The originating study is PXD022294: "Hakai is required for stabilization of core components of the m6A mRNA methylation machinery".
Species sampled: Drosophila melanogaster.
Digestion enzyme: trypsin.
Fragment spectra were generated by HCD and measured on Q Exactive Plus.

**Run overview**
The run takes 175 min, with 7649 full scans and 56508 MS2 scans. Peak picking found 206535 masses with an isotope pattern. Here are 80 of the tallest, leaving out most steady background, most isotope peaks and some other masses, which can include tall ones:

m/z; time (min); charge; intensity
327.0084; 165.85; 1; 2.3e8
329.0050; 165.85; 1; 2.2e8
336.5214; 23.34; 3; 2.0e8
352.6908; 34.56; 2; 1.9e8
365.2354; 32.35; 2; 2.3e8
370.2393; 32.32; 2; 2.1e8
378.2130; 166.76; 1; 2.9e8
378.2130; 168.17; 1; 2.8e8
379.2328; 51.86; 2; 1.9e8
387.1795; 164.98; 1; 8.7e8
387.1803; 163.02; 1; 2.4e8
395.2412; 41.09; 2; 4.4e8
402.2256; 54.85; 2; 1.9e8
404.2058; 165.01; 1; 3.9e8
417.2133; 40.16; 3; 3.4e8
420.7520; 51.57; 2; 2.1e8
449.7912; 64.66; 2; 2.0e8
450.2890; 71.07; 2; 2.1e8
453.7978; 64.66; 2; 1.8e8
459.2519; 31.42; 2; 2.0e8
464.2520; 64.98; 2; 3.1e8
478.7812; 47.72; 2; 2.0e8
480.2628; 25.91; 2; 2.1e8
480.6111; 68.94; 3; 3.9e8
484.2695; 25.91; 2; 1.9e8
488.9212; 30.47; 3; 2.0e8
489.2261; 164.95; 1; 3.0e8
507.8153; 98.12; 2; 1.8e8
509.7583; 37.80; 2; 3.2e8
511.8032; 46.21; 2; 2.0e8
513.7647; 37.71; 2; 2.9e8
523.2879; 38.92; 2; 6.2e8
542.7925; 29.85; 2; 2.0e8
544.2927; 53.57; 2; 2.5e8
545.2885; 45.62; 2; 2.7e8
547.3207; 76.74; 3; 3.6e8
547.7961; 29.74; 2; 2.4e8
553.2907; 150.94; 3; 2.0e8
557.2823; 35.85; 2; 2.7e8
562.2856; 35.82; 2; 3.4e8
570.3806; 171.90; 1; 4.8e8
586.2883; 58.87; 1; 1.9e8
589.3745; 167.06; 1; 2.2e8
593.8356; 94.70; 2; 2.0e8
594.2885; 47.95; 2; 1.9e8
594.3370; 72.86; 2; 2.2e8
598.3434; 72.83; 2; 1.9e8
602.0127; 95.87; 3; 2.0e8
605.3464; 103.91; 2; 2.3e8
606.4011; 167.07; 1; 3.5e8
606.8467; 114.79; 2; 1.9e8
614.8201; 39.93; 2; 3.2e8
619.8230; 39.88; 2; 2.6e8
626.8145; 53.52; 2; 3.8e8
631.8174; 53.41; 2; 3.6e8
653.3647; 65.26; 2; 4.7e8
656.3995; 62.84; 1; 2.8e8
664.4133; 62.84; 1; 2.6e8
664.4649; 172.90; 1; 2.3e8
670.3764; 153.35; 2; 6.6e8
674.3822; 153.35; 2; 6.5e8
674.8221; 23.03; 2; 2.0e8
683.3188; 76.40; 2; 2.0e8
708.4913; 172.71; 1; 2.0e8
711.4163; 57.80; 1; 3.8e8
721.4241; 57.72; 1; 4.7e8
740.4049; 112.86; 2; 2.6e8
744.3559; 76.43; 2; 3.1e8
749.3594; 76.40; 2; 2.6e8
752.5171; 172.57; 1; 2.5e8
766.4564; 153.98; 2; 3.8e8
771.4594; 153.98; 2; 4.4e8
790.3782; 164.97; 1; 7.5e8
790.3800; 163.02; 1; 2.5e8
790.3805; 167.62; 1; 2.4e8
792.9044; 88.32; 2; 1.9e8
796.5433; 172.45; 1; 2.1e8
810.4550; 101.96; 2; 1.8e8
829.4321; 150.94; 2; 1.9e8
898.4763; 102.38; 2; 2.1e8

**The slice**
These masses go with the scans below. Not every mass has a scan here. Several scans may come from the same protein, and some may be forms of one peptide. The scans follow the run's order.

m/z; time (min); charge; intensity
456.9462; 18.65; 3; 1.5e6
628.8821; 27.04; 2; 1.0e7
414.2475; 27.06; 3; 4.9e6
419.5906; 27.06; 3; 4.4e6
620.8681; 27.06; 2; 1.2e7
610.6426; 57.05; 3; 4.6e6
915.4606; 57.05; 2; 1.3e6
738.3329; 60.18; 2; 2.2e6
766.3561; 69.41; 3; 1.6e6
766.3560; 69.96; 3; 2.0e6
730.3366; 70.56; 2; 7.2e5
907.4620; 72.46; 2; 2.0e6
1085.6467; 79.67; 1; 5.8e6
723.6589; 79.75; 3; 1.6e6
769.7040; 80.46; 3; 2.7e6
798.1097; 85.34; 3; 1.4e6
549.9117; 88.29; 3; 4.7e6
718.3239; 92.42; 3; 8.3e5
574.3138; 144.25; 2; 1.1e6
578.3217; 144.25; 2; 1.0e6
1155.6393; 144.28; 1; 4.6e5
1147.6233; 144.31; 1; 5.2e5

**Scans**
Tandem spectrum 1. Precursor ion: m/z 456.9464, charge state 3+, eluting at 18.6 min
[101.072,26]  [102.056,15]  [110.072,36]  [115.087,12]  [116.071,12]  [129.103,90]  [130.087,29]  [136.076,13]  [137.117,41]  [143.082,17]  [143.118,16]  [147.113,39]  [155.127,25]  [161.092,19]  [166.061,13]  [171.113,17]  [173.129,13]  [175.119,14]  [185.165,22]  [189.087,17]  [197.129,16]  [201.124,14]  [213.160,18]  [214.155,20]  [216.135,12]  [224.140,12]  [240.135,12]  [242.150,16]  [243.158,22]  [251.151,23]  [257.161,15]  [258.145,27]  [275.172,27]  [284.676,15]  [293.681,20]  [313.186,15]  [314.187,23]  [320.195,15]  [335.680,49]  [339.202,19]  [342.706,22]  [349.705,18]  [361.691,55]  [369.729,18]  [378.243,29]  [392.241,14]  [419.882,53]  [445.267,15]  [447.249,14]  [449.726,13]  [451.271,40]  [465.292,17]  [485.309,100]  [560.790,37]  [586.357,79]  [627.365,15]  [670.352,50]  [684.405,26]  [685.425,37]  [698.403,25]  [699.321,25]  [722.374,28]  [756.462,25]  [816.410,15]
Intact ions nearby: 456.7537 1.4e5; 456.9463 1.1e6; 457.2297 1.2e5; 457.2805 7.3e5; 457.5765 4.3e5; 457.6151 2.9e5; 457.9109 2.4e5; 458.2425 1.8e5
Likeliest peptide: KSKPTAAVTPIQK
Confidence in the match: 0.99
Protein: JIL-1 anchoring and stabilizing protein, isoform A (Jasper, Q9VAA9)
Peak labels:
ion	m/z
Q immonium	101.072
y1-H2O	129.103
y1-NH3	130.087
y1	147.113
b2	216.135
int AAV	242.150
y4^2+	243.158
y2-H2O	257.161
y2-NH3	258.145
y2	275.172
y5-H2O^2+	284.676
y5^2+	293.681
int SKP	313.186
int PIQ	339.202
b7^2+	342.706
y7-H2O^2+	369.729
b8^2+	392.241
prec-NH3^3+	451.271
y4	485.309
y5	586.357
b7	684.405
y6	685.425
y7	756.462

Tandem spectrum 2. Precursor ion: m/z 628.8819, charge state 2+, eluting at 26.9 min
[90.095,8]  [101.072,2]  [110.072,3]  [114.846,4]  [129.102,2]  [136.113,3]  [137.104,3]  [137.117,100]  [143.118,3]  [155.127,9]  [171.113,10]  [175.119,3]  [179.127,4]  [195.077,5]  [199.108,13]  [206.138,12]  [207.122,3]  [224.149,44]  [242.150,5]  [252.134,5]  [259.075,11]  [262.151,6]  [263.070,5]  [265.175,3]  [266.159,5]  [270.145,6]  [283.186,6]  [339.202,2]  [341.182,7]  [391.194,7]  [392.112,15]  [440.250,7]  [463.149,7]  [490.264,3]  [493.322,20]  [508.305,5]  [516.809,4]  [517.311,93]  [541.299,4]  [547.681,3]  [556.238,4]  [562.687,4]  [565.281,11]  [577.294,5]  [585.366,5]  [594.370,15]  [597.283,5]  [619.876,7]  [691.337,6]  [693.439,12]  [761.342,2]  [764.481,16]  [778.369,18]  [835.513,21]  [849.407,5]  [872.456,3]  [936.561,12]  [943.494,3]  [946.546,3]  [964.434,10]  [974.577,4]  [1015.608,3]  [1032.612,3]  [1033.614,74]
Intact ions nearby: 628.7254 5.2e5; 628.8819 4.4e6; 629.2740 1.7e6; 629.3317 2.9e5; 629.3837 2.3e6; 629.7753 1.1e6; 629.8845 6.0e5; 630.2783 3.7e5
Likeliest peptide: SK(+8)PTAAVTPIQK(+8)
Confidence in the match: 0.99
Protein: JIL-1 anchoring and stabilizing protein, isoform A (Jasper, Q9VAA9)
Peak labels:
ion	m/z
Q immonium	101.072
y1-H2O	137.117
int AV-CO	143.118
y1	155.127
int AV	171.113
int PT	199.108
b2-H2O	206.138
b2-NH3	207.122
b2	224.149
int IQ	242.150
int PTA-H2O	252.134
y2-H2O	265.175
y2-NH3	266.159
int PTA	270.145
y2	283.186
int PIQ	339.202
int PTAA	341.182
int TPIQ	440.250
y4	493.322
y10-H2O^2+	508.305
y10^2+	517.311
int PTAAVT	541.299
y11^2+	585.366
y5	594.370
prec-H2O^2+	619.876
y6	693.439
y7	764.481
y8	835.513
y9	936.561
b10	974.577
y10-H2O	1015.608
y10	1033.614

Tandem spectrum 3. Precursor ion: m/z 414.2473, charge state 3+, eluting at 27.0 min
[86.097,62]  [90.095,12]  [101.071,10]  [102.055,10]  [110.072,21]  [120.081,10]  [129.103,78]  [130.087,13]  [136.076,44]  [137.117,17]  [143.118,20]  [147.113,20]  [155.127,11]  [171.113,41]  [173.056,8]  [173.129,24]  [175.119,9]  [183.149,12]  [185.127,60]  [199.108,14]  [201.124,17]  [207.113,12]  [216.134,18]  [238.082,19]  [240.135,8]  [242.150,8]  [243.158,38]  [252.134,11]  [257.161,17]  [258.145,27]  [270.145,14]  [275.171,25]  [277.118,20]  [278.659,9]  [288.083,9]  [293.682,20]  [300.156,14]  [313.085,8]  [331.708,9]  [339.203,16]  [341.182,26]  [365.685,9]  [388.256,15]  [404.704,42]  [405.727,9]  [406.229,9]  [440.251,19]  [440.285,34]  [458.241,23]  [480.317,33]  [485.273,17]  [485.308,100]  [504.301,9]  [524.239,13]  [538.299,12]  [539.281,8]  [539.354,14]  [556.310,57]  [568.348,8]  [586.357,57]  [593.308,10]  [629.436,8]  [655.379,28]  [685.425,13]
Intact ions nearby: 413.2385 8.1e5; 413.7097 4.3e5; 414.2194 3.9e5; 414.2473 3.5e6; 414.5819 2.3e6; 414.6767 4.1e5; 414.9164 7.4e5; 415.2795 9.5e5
Against scan 1, the neutral mass is about 128.10 Da lighter. The peaks in common include scan 1's y1, y2, y4, y4^2+, y5, y5^2+ and y6. Shifted by that mass, divided by the ion's charge: that scan's b7 to 556.310 (b6 here), b7^2+ to 278.659 (b6^2+ here).
Likeliest peptide: SKPTAAVTPIQK
Confidence in the match: 0.99
Protein: JIL-1 anchoring and stabilizing protein, isoform A (Jasper, Q9VAA9)
Peak labels:
ion	m/z
L/I immonium	86.097
Q immonium	101.071
y1-H2O	129.103
y1-NH3	130.087
int AV-CO	143.118
y1	147.113
int AV	171.113
int VT-CO	173.129
b2-NH3	199.108
int VT	201.124
b2	216.134
int IQ	242.150
y4^2+	243.158
y2-H2O	257.161
y2-NH3	258.145
b6-NH3^2+	270.145
y2	275.171
b6^2+	278.659
y5^2+	293.682
int PIQ	339.203
int PTAA	341.182
y3	388.256
int TPIQ	440.251
b5	485.273
y4	485.308
y10-H2O^2+	504.301
b6-H2O	538.299
b6-NH3	539.281
b6	556.310
y5-H2O	568.348
y5	586.357
b7	655.379
y6	685.425

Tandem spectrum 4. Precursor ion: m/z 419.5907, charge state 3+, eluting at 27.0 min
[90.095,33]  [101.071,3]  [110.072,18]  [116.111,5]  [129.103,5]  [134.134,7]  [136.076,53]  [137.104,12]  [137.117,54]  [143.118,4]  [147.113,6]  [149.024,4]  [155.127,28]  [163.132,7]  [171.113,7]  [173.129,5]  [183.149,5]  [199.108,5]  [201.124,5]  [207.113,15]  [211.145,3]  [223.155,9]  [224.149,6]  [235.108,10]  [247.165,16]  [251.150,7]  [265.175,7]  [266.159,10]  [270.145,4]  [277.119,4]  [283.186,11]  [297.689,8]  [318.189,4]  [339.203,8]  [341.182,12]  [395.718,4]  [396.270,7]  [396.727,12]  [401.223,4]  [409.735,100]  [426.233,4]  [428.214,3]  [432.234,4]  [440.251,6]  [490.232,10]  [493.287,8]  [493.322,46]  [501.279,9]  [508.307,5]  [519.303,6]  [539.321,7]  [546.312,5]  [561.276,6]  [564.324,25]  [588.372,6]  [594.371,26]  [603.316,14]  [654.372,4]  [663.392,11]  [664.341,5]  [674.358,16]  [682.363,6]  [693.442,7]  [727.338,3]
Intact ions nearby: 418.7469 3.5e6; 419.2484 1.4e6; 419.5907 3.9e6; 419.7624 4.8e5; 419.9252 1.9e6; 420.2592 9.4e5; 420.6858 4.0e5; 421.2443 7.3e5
Same neutral mass as scan 2, at another charge and at about the same time. Recurring here: that scan's b2, y1, y2, y4, y5 and y6.
Likeliest peptide: SK(+8)PTAAVTPIQK(+8)
Confidence in the match: 0.99
Protein: JIL-1 anchoring and stabilizing protein, isoform A (Jasper, Q9VAA9)
Peak labels:
ion	m/z
Q immonium	101.071
y1-H2O	137.117
y1	155.127
b2	224.149
y4^2+	247.165
y2-H2O	265.175
y2-NH3	266.159
int PTA	270.145
y2	283.186
y5^2+	297.689
int PIQ	339.203
int PTAA	341.182
y3	396.270
int TPIQ	440.251
b5	493.287
y4	493.322
y10-H2O^2+	508.307
b6-H2O	546.312
b6	564.324
y5	594.371
b7	663.392
y6	693.442

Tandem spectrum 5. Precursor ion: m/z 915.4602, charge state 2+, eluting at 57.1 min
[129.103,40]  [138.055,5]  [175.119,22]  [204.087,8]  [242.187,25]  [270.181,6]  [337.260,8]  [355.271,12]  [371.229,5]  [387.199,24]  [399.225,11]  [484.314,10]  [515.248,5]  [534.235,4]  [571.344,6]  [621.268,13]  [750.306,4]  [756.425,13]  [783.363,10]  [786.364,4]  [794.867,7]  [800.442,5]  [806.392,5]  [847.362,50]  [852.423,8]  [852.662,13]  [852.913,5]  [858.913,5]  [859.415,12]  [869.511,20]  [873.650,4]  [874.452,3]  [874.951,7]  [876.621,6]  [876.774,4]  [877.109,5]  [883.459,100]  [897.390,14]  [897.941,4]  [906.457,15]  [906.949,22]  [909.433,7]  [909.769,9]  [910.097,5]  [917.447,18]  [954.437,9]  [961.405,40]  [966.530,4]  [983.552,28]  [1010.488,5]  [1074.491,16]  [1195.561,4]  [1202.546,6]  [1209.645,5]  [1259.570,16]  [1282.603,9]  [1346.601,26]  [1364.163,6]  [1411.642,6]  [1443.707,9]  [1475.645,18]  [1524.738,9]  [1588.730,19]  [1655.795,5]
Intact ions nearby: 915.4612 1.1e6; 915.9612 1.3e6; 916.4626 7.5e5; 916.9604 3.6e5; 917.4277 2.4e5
Likeliest peptide: LKLESGQINPESM(ox)PDR
Confidence in the match: 0.99
Protein: JIL-1 anchoring and stabilizing protein, isoform A (Jasper, Q9VAA9)
Peak labels:
ion	m/z
y1	175.119
b2	242.187
b3-H2O	337.260
b3	355.271
int KLE	371.229
y3	387.199
b4	484.314
y4	534.235
b5	571.344
y5	621.268
y6	750.306
b7	756.425
y7-CH4SO	783.363
y14^2+	794.867
y7	847.362
y15^2+	858.913
b8	869.511
prec-CH4SO^2+	883.459
prec-H2O^2+	906.457
prec-NH3^2+	906.949
y8	961.405
b9-NH3	966.530
b9	983.552
y9-CH4SO	1010.488
y9	1074.491
y10	1202.546
b11	1209.645
y11	1259.570
y12-CH4SO	1282.603
y12	1346.601
y13-CH4SO	1411.642
b13	1443.707
y13	1475.645
y14-CH4SO	1524.738
y14	1588.730
b15	1655.795

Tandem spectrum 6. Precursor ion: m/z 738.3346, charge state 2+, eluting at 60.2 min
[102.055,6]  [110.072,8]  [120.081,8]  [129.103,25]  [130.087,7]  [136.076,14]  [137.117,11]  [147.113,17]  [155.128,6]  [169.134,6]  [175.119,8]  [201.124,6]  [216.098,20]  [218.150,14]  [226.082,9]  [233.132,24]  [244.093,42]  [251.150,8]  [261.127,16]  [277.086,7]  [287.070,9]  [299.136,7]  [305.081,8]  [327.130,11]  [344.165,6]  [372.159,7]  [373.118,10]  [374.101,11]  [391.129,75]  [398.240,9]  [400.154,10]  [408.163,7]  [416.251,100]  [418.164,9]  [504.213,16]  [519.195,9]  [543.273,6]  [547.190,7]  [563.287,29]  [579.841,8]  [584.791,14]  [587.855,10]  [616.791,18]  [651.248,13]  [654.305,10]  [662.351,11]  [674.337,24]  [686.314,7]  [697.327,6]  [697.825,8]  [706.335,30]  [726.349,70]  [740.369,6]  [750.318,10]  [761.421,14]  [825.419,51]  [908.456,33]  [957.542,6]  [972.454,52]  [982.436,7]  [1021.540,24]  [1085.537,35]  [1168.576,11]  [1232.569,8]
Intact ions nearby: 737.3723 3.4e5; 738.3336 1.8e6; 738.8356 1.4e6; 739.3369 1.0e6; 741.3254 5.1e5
Likeliest peptide: NEMLM(diox)VYM(ox)PTAK
Confidence in the match: 0.75
Also possible: NEM(diox)LMVYM(ox)PTAK (confidence 0.15)
Protein: JIL-1 anchoring and stabilizing protein, isoform A (Jasper, Q9VAA9)
Peak labels, taking the likeliest candidate:
ion	m/z
E immonium	102.055
y1-H2O	129.103
y1-NH3	130.087
Y immonium	136.076
y1	147.113
y2-NH3	201.124
a2	216.098
y2	218.150
b2-H2O	226.082
b2	244.093
y4-H2O	398.240
int MLM(diox)	408.163
y4	416.251
y5	563.287
y10-CH4SO^2+	584.791
y10^2+	616.791
b5	651.248
y6-CH4SO	662.351
prec-CH4SO^2+	706.335
y6	726.349
b6	750.318
y7-CH4SO	761.421
y7	825.419
y10-CH4SO	1168.576
y10	1232.569

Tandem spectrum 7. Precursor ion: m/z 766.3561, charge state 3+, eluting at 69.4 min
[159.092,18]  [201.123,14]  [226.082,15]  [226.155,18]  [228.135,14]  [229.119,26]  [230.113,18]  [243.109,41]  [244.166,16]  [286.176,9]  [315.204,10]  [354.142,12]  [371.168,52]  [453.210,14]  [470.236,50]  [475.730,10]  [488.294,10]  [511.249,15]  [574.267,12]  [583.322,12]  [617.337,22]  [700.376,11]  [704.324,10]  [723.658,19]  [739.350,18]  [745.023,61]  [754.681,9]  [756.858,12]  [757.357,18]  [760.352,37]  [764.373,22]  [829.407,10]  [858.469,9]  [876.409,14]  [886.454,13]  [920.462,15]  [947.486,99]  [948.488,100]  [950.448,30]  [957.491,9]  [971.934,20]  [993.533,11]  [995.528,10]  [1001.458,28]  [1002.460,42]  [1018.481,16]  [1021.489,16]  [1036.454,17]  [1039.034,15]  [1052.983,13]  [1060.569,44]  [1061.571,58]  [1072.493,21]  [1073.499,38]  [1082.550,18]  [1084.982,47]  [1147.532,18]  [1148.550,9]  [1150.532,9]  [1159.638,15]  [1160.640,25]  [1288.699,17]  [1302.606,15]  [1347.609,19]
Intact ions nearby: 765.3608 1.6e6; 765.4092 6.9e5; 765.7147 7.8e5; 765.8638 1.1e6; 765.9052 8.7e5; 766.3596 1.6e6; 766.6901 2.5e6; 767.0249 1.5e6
Likeliest peptide: KPESFESAAAEEAWM(ox)ENARK
Confidence in the match: 0.99
Protein: JIL-1 anchoring and stabilizing protein, isoform A (Jasper, Q9VAA9)
Peak labels:
ion	m/z
W immonium	159.092
b2	226.155
int SAA	230.113
y7^2+	475.730
y4	488.294
y8^2+	511.249
b11^2+	574.267
y5	617.337
y6-CH4SO	700.376
y19^3+	723.658
prec-CH4SO^3+	745.023
prec-H2O^3+	760.352
y6	764.373
b8	876.409
y7-CH4SO	886.454
y7	950.448
y8-CH4SO	957.491
y17^2+	971.934
b10-NH3	1001.458
b10	1018.481
y8	1021.489
y18^2+	1036.454
y19-CH4SO^2+	1052.983
y19^2+	1084.982
b11	1147.532
y9	1150.532
b13	1347.609

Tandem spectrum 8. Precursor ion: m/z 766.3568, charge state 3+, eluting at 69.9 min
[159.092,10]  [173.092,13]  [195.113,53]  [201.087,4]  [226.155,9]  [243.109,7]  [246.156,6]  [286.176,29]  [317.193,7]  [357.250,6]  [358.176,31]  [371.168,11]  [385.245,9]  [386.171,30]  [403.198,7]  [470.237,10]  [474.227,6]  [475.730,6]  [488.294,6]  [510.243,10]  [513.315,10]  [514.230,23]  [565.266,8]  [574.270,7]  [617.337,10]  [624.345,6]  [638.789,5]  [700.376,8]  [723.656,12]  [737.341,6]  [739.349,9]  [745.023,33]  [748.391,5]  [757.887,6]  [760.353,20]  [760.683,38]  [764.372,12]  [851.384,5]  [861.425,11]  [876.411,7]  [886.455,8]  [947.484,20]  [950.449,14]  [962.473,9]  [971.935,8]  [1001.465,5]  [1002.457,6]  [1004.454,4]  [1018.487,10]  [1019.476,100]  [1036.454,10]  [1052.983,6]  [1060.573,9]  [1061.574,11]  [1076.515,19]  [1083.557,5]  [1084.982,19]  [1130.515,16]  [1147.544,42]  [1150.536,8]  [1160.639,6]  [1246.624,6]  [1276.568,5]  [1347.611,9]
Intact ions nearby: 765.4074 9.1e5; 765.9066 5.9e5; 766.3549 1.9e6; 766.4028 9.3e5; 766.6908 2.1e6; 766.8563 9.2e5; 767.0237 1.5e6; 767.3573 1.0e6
The same precursor as scan 7 and at about the same time. The peaks in common include that scan's y6, y7, y7^2+, y9, y17^2+, y18^2+, y19^2+ and y19^3+.
Likeliest peptide: KPESFESAAAEEAWM(ox)ENARK
Confidence in the match: 0.99
Protein: JIL-1 anchoring and stabilizing protein, isoform A (Jasper, Q9VAA9)
Peak labels:
ion	m/z
W immonium	159.092
b2	226.155
b9^2+	474.227
y7^2+	475.730
y4	488.294
b11-H2O^2+	565.266
b11^2+	574.270
y5	617.337
b12^2+	638.789
y6-CH4SO	700.376
y19^3+	723.656
prec-CH4SO^3+	745.023
prec-H2O^3+	760.353
prec-NH3^3+	760.683
y6	764.372
b8	876.411
y7-CH4SO	886.455
y7	950.449
y17^2+	971.935
b10-NH3	1001.465
y8-NH3	1004.454
b10	1018.487
y18^2+	1036.454
y19-CH4SO^2+	1052.983
y19^2+	1084.982
b11-NH3	1130.515
y9	1150.536
b12	1276.568
b13	1347.611

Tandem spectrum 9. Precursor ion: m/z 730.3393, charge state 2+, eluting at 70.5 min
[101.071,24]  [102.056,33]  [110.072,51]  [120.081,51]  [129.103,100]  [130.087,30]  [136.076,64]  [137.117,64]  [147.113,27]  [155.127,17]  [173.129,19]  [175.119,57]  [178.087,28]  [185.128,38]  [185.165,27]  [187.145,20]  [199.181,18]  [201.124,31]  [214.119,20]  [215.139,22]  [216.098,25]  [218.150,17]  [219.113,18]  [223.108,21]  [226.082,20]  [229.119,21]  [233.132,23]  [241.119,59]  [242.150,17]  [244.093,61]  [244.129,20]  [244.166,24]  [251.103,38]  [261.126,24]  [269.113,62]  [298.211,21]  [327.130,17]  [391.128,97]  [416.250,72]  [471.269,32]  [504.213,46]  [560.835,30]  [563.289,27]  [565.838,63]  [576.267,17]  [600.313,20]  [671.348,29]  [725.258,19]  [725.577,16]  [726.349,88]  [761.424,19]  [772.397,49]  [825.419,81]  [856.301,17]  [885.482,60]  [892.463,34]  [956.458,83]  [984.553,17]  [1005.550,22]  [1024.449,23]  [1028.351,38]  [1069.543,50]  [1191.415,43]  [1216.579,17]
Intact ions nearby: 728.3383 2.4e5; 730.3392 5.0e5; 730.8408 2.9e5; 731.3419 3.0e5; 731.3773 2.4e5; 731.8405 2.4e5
Likeliest peptide: NEM(ox)LMVYM(ox)PTAK
Confidence in the match: 0.99
Protein: JIL-1 anchoring and stabilizing protein, isoform A (Jasper, Q9VAA9)
Peak labels:
ion	m/z
E immonium	102.056
y1-H2O	129.103
y1-NH3	130.087
Y immonium	136.076
y1	147.113
y2-NH3	201.124
a2	216.098
y2	218.150
b2-H2O	226.082
b2	244.093
b3-CH4SO	327.130
b3	391.128
y4	416.250
b4	504.213
y5	563.289
y6	726.349
y7-CH4SO	761.424
y7	825.419
y8-CH4SO	892.463
y8	956.458
y9-CH4SO	1005.550
y9	1069.543
y10	1216.579

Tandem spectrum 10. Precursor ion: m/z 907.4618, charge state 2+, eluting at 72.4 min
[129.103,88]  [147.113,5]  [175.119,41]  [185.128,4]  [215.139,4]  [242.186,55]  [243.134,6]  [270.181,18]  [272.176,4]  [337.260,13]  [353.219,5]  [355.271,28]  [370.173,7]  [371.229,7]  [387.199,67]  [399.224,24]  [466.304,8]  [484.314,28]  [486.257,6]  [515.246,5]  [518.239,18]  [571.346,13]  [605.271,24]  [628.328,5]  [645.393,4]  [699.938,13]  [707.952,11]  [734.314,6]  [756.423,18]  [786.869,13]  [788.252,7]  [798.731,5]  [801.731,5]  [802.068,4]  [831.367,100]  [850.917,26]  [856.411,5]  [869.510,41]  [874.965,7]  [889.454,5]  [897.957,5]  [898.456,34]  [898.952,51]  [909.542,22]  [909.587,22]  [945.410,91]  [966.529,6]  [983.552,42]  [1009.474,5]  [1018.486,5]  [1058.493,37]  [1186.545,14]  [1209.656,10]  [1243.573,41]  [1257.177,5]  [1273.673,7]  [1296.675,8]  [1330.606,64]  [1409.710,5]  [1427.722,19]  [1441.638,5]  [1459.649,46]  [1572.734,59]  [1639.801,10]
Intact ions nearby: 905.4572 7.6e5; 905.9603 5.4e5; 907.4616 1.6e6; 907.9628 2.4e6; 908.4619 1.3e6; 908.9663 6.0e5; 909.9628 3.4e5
Against scan 5, the neutral mass is about 16.00 Da lighter. Shared peaks include scan 5's b4, b5, b7, b8, b9, b11, y1 and y3. Shifted by that mass: scan 5's b13 to 1427.722, b15 to 1639.801, y4 to 518.239, y5 to 605.271, y6 to 734.314.
Likeliest peptide: LKLESGQINPESMPDR
Confidence in the match: 0.99
Protein: JIL-1 anchoring and stabilizing protein, isoform A (Jasper, Q9VAA9)
Peak labels:
ion	m/z
y1	175.119
int LE-CO	215.139
b2	242.186
int LE	243.134
b3-H2O	337.260
int KLE-H2O	353.219
b3	355.271
y3-NH3	370.173
int KLE	371.229
y3	387.199
b4-H2O	466.304
b4	484.314
y4	518.239
b5	571.346
y5	605.271
y6	734.314
b7	756.423
y14^2+	786.869
y7	831.367
y15^2+	850.917
b8	869.510
prec-H2O^2+	898.456
prec-NH3^2+	898.952
y8	945.410
b9-NH3	966.529
b9	983.552
y9	1058.493
y10	1186.545
b11	1209.656
y11	1243.573
b12	1296.675
y12	1330.606
b13-H2O	1409.710
b13	1427.722
y13-H2O	1441.638
y13	1459.649
y14	1572.734
b15	1639.801

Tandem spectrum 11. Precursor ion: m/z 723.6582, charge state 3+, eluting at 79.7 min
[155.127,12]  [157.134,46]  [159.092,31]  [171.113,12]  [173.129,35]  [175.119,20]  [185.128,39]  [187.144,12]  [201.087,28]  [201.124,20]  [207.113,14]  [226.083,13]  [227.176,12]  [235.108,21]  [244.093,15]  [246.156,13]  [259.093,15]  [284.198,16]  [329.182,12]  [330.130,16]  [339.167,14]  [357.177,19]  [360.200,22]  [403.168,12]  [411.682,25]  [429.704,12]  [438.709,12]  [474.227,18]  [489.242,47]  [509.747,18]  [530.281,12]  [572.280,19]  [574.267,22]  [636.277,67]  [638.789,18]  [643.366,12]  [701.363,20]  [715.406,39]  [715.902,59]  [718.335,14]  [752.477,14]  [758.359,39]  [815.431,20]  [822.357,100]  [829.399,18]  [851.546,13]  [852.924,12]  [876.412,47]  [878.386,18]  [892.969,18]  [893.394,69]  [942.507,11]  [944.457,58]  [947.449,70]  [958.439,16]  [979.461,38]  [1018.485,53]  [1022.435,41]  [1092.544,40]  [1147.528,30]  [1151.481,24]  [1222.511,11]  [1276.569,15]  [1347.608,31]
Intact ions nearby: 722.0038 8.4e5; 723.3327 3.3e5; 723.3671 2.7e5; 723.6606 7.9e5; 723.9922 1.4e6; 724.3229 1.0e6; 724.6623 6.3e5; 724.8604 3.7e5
Relative to scan 7, the neutral mass is about 128.09 Da lighter. The peaks in common include that scan's b8, b10, b11, b11^2+ and b13. Shifted by that mass, divided by the ion's charge: that scan's y4 to 360.200 (y3 here), y5 to 489.242 (y4 here), y6 to 636.277 (y5 here), y7 to 822.357 (y6 here), y7^2+ to 411.682 (y6^2+ here).
Likeliest peptide: KPESFESAAAEEAWM(ox)ENAR
Confidence in the match: 0.99
Protein: JIL-1 anchoring and stabilizing protein, isoform A (Jasper, Q9VAA9)
Peak labels:
ion	m/z
W immonium	159.092
y1	175.119
int AE	201.087
int SF-CO	207.113
int EN-H2O	226.083
int SF	235.108
int EN	244.093
y2	246.156
int EE	259.093
int AEE	330.130
y3	360.200
y6-NH3^2+	403.168
y6^2+	411.682
b8-H2O^2+	429.704
b8^2+	438.709
b9^2+	474.227
y4	489.242
b10^2+	509.747
y5-CH4SO	572.280
b11^2+	574.267
y5	636.277
b12^2+	638.789
b6	718.335
y6-CH4SO	758.359
y6	822.357
y7-CH4SO	829.399
b8	876.412
y7	893.394
b9	947.449
y8-CH4SO	958.439
b10	1018.485
y8	1022.435
b11	1147.528
y9	1151.481
y10	1222.511
b12	1276.569
b13	1347.608

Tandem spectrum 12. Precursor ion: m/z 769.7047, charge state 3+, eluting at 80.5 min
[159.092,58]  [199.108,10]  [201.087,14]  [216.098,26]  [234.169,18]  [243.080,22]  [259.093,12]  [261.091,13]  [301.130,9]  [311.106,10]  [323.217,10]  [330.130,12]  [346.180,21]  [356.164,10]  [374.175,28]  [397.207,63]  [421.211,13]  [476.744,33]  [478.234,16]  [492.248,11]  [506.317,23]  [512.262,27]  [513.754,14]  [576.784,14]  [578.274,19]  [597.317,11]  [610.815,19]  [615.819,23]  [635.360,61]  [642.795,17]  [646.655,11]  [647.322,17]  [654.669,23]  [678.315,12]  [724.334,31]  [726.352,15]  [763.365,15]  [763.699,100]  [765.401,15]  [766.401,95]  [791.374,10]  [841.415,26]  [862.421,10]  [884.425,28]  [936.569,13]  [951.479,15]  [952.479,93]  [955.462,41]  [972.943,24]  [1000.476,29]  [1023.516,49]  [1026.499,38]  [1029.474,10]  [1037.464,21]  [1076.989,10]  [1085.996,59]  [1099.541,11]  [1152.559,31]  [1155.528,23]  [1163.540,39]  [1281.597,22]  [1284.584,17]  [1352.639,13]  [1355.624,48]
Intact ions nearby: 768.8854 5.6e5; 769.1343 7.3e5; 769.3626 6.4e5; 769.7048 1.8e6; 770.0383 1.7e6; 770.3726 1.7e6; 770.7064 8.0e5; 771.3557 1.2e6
Likeliest peptide: K(+8)PESFESAAAEEAWMENAR(+10)K(+8)
Confidence in the match: 0.99
Protein: JIL-1 anchoring and stabilizing protein, isoform A (Jasper, Q9VAA9)
Peak labels:
ion	m/z
W immonium	159.092
int AE	201.087
b2	234.169
int ME-H2O	243.080
int EE	259.093
int ME	261.091
int AEE	330.130
y7^2+	476.744
b9^2+	478.234
y4	506.317
y8^2+	512.262
b10^2+	513.754
y9^2+	576.784
b11^2+	578.274
b5	597.317
y5	635.360
b12^2+	642.795
b13^2+	678.315
y19^3+	724.334
b6	726.352
prec-H2O^3+	763.699
y6	766.401
y14^2+	791.374
b8	884.425
y7	952.479
b9	955.462
y17^2+	972.943
y8	1023.516
b10	1026.499
y18^2+	1037.464
b19^2+	1076.989
y19^2+	1085.996
y9	1152.559
y10	1281.597
b12	1284.584
y11	1352.639
b13	1355.624

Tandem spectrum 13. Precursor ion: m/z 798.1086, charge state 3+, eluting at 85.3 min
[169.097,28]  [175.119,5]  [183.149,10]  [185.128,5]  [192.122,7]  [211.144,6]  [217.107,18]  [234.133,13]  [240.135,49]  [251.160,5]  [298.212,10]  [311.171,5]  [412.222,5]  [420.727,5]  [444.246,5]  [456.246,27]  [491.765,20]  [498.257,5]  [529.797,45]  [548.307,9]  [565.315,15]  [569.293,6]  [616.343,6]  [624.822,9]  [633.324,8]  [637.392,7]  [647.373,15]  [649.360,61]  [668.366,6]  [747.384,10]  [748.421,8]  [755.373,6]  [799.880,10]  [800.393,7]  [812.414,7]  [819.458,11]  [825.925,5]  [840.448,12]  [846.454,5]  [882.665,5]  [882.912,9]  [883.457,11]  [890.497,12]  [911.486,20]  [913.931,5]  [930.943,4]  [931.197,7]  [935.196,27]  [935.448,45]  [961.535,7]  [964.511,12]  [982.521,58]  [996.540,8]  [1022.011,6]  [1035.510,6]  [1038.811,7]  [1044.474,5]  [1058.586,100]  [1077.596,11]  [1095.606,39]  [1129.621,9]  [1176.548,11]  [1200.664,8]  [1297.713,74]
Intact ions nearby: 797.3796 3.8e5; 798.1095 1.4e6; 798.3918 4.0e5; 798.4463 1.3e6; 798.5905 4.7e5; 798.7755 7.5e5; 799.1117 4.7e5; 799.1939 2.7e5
Likeliest peptide: VPTEGLATAAAIPAAPAAATPTSSKK
Confidence in the match: 0.85
Also possible: PVTEGLATAAAIPAAPAAATPTSSKK (confidence 0.15)
Protein: JIL-1 anchoring and stabilizing protein, isoform A (Jasper, Q9VAA9)
Peak labels, taking the likeliest candidate:
ion	m/z
int PA	169.097
int IP-CO	183.149
int LA	185.128
int IP	211.144
int PAA	240.135
int AAPA	311.171
int PAAAT	412.222
int PTEGL	498.257
y11^2+	529.797
y12^2+	565.315
int PTEGLA	569.293
y6	647.373
y14^2+	649.360
b7	668.366
y7	748.421
y8	819.458
b9	840.448
y9	890.497
b10	911.486
y10	961.535
b11-H2O	964.511
b11	982.521
y11	1058.586
b12-H2O	1077.596
b12	1095.606
y12	1129.621
y13	1200.664
y14	1297.713

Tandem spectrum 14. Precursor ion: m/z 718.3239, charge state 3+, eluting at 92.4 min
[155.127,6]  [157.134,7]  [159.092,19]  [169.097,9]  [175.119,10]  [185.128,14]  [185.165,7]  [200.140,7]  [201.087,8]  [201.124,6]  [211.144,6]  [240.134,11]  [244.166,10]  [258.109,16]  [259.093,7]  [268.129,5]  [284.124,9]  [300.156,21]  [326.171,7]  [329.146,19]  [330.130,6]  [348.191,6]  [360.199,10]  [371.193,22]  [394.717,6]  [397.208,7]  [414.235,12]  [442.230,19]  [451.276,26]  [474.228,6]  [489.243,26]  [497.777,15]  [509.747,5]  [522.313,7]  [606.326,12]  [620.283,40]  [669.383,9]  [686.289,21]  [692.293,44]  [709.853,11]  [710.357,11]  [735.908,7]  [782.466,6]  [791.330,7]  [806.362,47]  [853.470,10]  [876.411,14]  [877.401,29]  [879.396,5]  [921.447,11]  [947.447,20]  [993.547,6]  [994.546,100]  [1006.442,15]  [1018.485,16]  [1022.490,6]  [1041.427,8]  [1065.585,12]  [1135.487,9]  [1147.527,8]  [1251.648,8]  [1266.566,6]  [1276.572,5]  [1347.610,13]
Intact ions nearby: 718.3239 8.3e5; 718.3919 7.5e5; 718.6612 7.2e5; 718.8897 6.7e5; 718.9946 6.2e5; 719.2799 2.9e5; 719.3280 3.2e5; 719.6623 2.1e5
Compared with scan 11, the neutral mass is about 16.00 Da lighter. Recurring here: scan 11's b10, b10^2+, b11, b12, b13, y1, y3 and y4. Shifted by that mass: that scan's y5 to 620.283, y6 to 806.362, y7 to 877.401, y8 to 1006.442, y9 to 1135.487.
Likeliest peptide: KPESFESAAAEEAWMENAR
Confidence in the match: 0.99
Protein: JIL-1 anchoring and stabilizing protein, isoform A (Jasper, Q9VAA9)
Peak labels:
ion	m/z
W immonium	159.092
b3-H2O^2+	169.097
y1	175.119
int AEE	330.130
y3	360.199
a4	414.235
b4	442.230
b9^2+	474.228
y4	489.243
b10^2+	509.747
y5	620.283
y6	806.362
b8	876.411
y7	877.401
b9	947.447
y8	1006.442
b10	1018.485
y9	1135.487
b11	1147.527
b12	1276.572
b13	1347.610

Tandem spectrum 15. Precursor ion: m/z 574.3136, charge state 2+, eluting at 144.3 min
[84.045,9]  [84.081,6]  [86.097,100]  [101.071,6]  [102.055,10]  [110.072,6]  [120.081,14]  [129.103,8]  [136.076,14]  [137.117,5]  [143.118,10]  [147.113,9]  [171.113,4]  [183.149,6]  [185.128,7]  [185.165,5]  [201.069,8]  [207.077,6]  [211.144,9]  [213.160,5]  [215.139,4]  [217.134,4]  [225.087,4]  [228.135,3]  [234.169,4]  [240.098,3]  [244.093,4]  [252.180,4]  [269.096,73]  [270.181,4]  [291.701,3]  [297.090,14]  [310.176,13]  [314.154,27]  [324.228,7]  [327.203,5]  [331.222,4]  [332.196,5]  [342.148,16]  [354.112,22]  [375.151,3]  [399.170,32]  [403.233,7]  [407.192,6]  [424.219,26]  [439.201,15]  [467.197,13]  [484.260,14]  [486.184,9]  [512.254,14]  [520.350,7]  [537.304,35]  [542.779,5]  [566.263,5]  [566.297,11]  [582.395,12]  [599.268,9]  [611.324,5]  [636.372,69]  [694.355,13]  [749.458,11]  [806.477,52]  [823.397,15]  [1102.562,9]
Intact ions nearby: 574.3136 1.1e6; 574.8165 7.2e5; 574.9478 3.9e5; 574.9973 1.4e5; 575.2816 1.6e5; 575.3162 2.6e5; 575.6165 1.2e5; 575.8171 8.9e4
Likeliest peptide: C(nem)LGIVINYK
Confidence in the match: 0.99
Protein: JIL-1 anchoring and stabilizing protein, isoform A (Jasper, Q9VAA9)
Peak labels:
ion	m/z
K-NH3 immonium	84.081
L/I immonium	86.097
y1-H2O	129.103
Y immonium	136.076
int LG-CO	143.118
y1	147.113
int LG	171.113
int IV-CO	185.165
a1	201.069
int IV	213.160
int IN	228.135
int GIV	270.181
y2	310.176
a2	314.154
int VIN	327.203
b2	342.148
b3	399.170
y3-NH3	407.192
y3	424.219
a4	484.260
b4	512.254
y4	537.304
b5	611.324
y5	636.372
y6	749.458
y7	806.477

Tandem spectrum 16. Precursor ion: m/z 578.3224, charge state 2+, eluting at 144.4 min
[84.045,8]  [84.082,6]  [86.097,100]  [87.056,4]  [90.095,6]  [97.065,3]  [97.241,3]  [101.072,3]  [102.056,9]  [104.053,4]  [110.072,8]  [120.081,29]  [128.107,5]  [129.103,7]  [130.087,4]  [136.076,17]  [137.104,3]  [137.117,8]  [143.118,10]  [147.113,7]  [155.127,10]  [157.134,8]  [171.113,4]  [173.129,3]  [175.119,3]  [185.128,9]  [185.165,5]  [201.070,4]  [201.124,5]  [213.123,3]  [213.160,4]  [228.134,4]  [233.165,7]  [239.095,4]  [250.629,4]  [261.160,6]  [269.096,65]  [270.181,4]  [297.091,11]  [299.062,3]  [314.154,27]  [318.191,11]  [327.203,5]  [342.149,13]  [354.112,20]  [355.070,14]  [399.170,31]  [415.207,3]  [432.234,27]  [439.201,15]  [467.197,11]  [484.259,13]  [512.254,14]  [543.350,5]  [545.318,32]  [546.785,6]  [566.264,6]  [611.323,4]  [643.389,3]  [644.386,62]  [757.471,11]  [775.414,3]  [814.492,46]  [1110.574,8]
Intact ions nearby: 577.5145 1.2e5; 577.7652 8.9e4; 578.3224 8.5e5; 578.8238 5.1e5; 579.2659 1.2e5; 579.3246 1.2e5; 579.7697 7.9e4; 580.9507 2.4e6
Against scan 15, this peptide measures about 8.02 Da heavier. Recurring here: scan 15's b2, b3, b4 and b5. Moved by the same mass: scan 15's y1 to 155.127, y2 to 318.191, y3 to 432.234, y4 to 545.318, y5 to 644.386.
Likeliest peptide: C(nem)LGIVINYK(+8)
Confidence in the match: 0.99
Protein: JIL-1 anchoring and stabilizing protein, isoform A (Jasper, Q9VAA9)
Peak labels:
ion	m/z
L/I immonium	86.097
N immonium	87.056
Y immonium	136.076
y1-H2O	137.117
int LG-CO	143.118
y1	155.127
int LG	171.113
int IV-CO	185.165
a1	201.070
int IV	213.160
int IN	228.134
int GIV	270.181
a2	314.154
y2	318.191
int VIN	327.203
b2	342.149
b3	399.170
y3-NH3	415.207
y3	432.234
a4	484.259
b4	512.254
y4	545.318
b5	611.323
y5	644.386
y6	757.471
y7	814.492

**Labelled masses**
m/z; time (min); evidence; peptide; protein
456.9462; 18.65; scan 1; KSKPTAAVTPIQK; Jasper
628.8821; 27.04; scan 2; SK(+8)PTAAVTPIQK(+8); Jasper
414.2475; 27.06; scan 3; SKPTAAVTPIQK; Jasper
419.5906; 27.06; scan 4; SK(+8)PTAAVTPIQK(+8); Jasper
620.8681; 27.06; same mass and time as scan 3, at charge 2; SKPTAAVTPIQK; Jasper
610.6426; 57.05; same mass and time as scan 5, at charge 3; LKLESGQINPESM(ox)PDR; Jasper
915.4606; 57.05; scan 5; LKLESGQINPESM(ox)PDR; Jasper
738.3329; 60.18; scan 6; NEMLM(diox)VYM(ox)PTAK (site uncertain); Jasper
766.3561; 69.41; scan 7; KPESFESAAAEEAWM(ox)ENARK; Jasper
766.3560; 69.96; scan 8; KPESFESAAAEEAWM(ox)ENARK; Jasper
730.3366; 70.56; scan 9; NEM(ox)LMVYM(ox)PTAK; Jasper
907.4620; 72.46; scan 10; LKLESGQINPESMPDR; Jasper
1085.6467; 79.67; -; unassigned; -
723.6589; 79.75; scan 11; KPESFESAAAEEAWM(ox)ENAR; Jasper
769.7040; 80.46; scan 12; K(+8)PESFESAAAEEAWMENAR(+10)K(+8); Jasper
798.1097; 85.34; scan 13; VPTEGLATAAAIPAAPAAATPTSSKK; Jasper
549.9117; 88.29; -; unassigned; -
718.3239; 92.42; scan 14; KPESFESAAAEEAWMENAR; Jasper
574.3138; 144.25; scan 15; C(nem)LGIVINYK; Jasper
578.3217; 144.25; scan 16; C(nem)LGIVINYK(+8); Jasper
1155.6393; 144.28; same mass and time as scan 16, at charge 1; C(nem)LGIVINYK(+8); Jasper
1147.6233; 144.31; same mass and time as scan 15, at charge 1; C(nem)LGIVINYK; Jasper

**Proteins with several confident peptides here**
- Scans 1, 2, 3, 4, 5, 6, 7, 8, 9, 10, 11, 12, 13, 14, 15 and 16: 8 peptides of JIL-1 anchoring and stabilizing protein, isoform A (Jasper, Q9VAA9). These scans cover residues 175-200, 204-216, 226-266 and 273-288 of its 475 residues.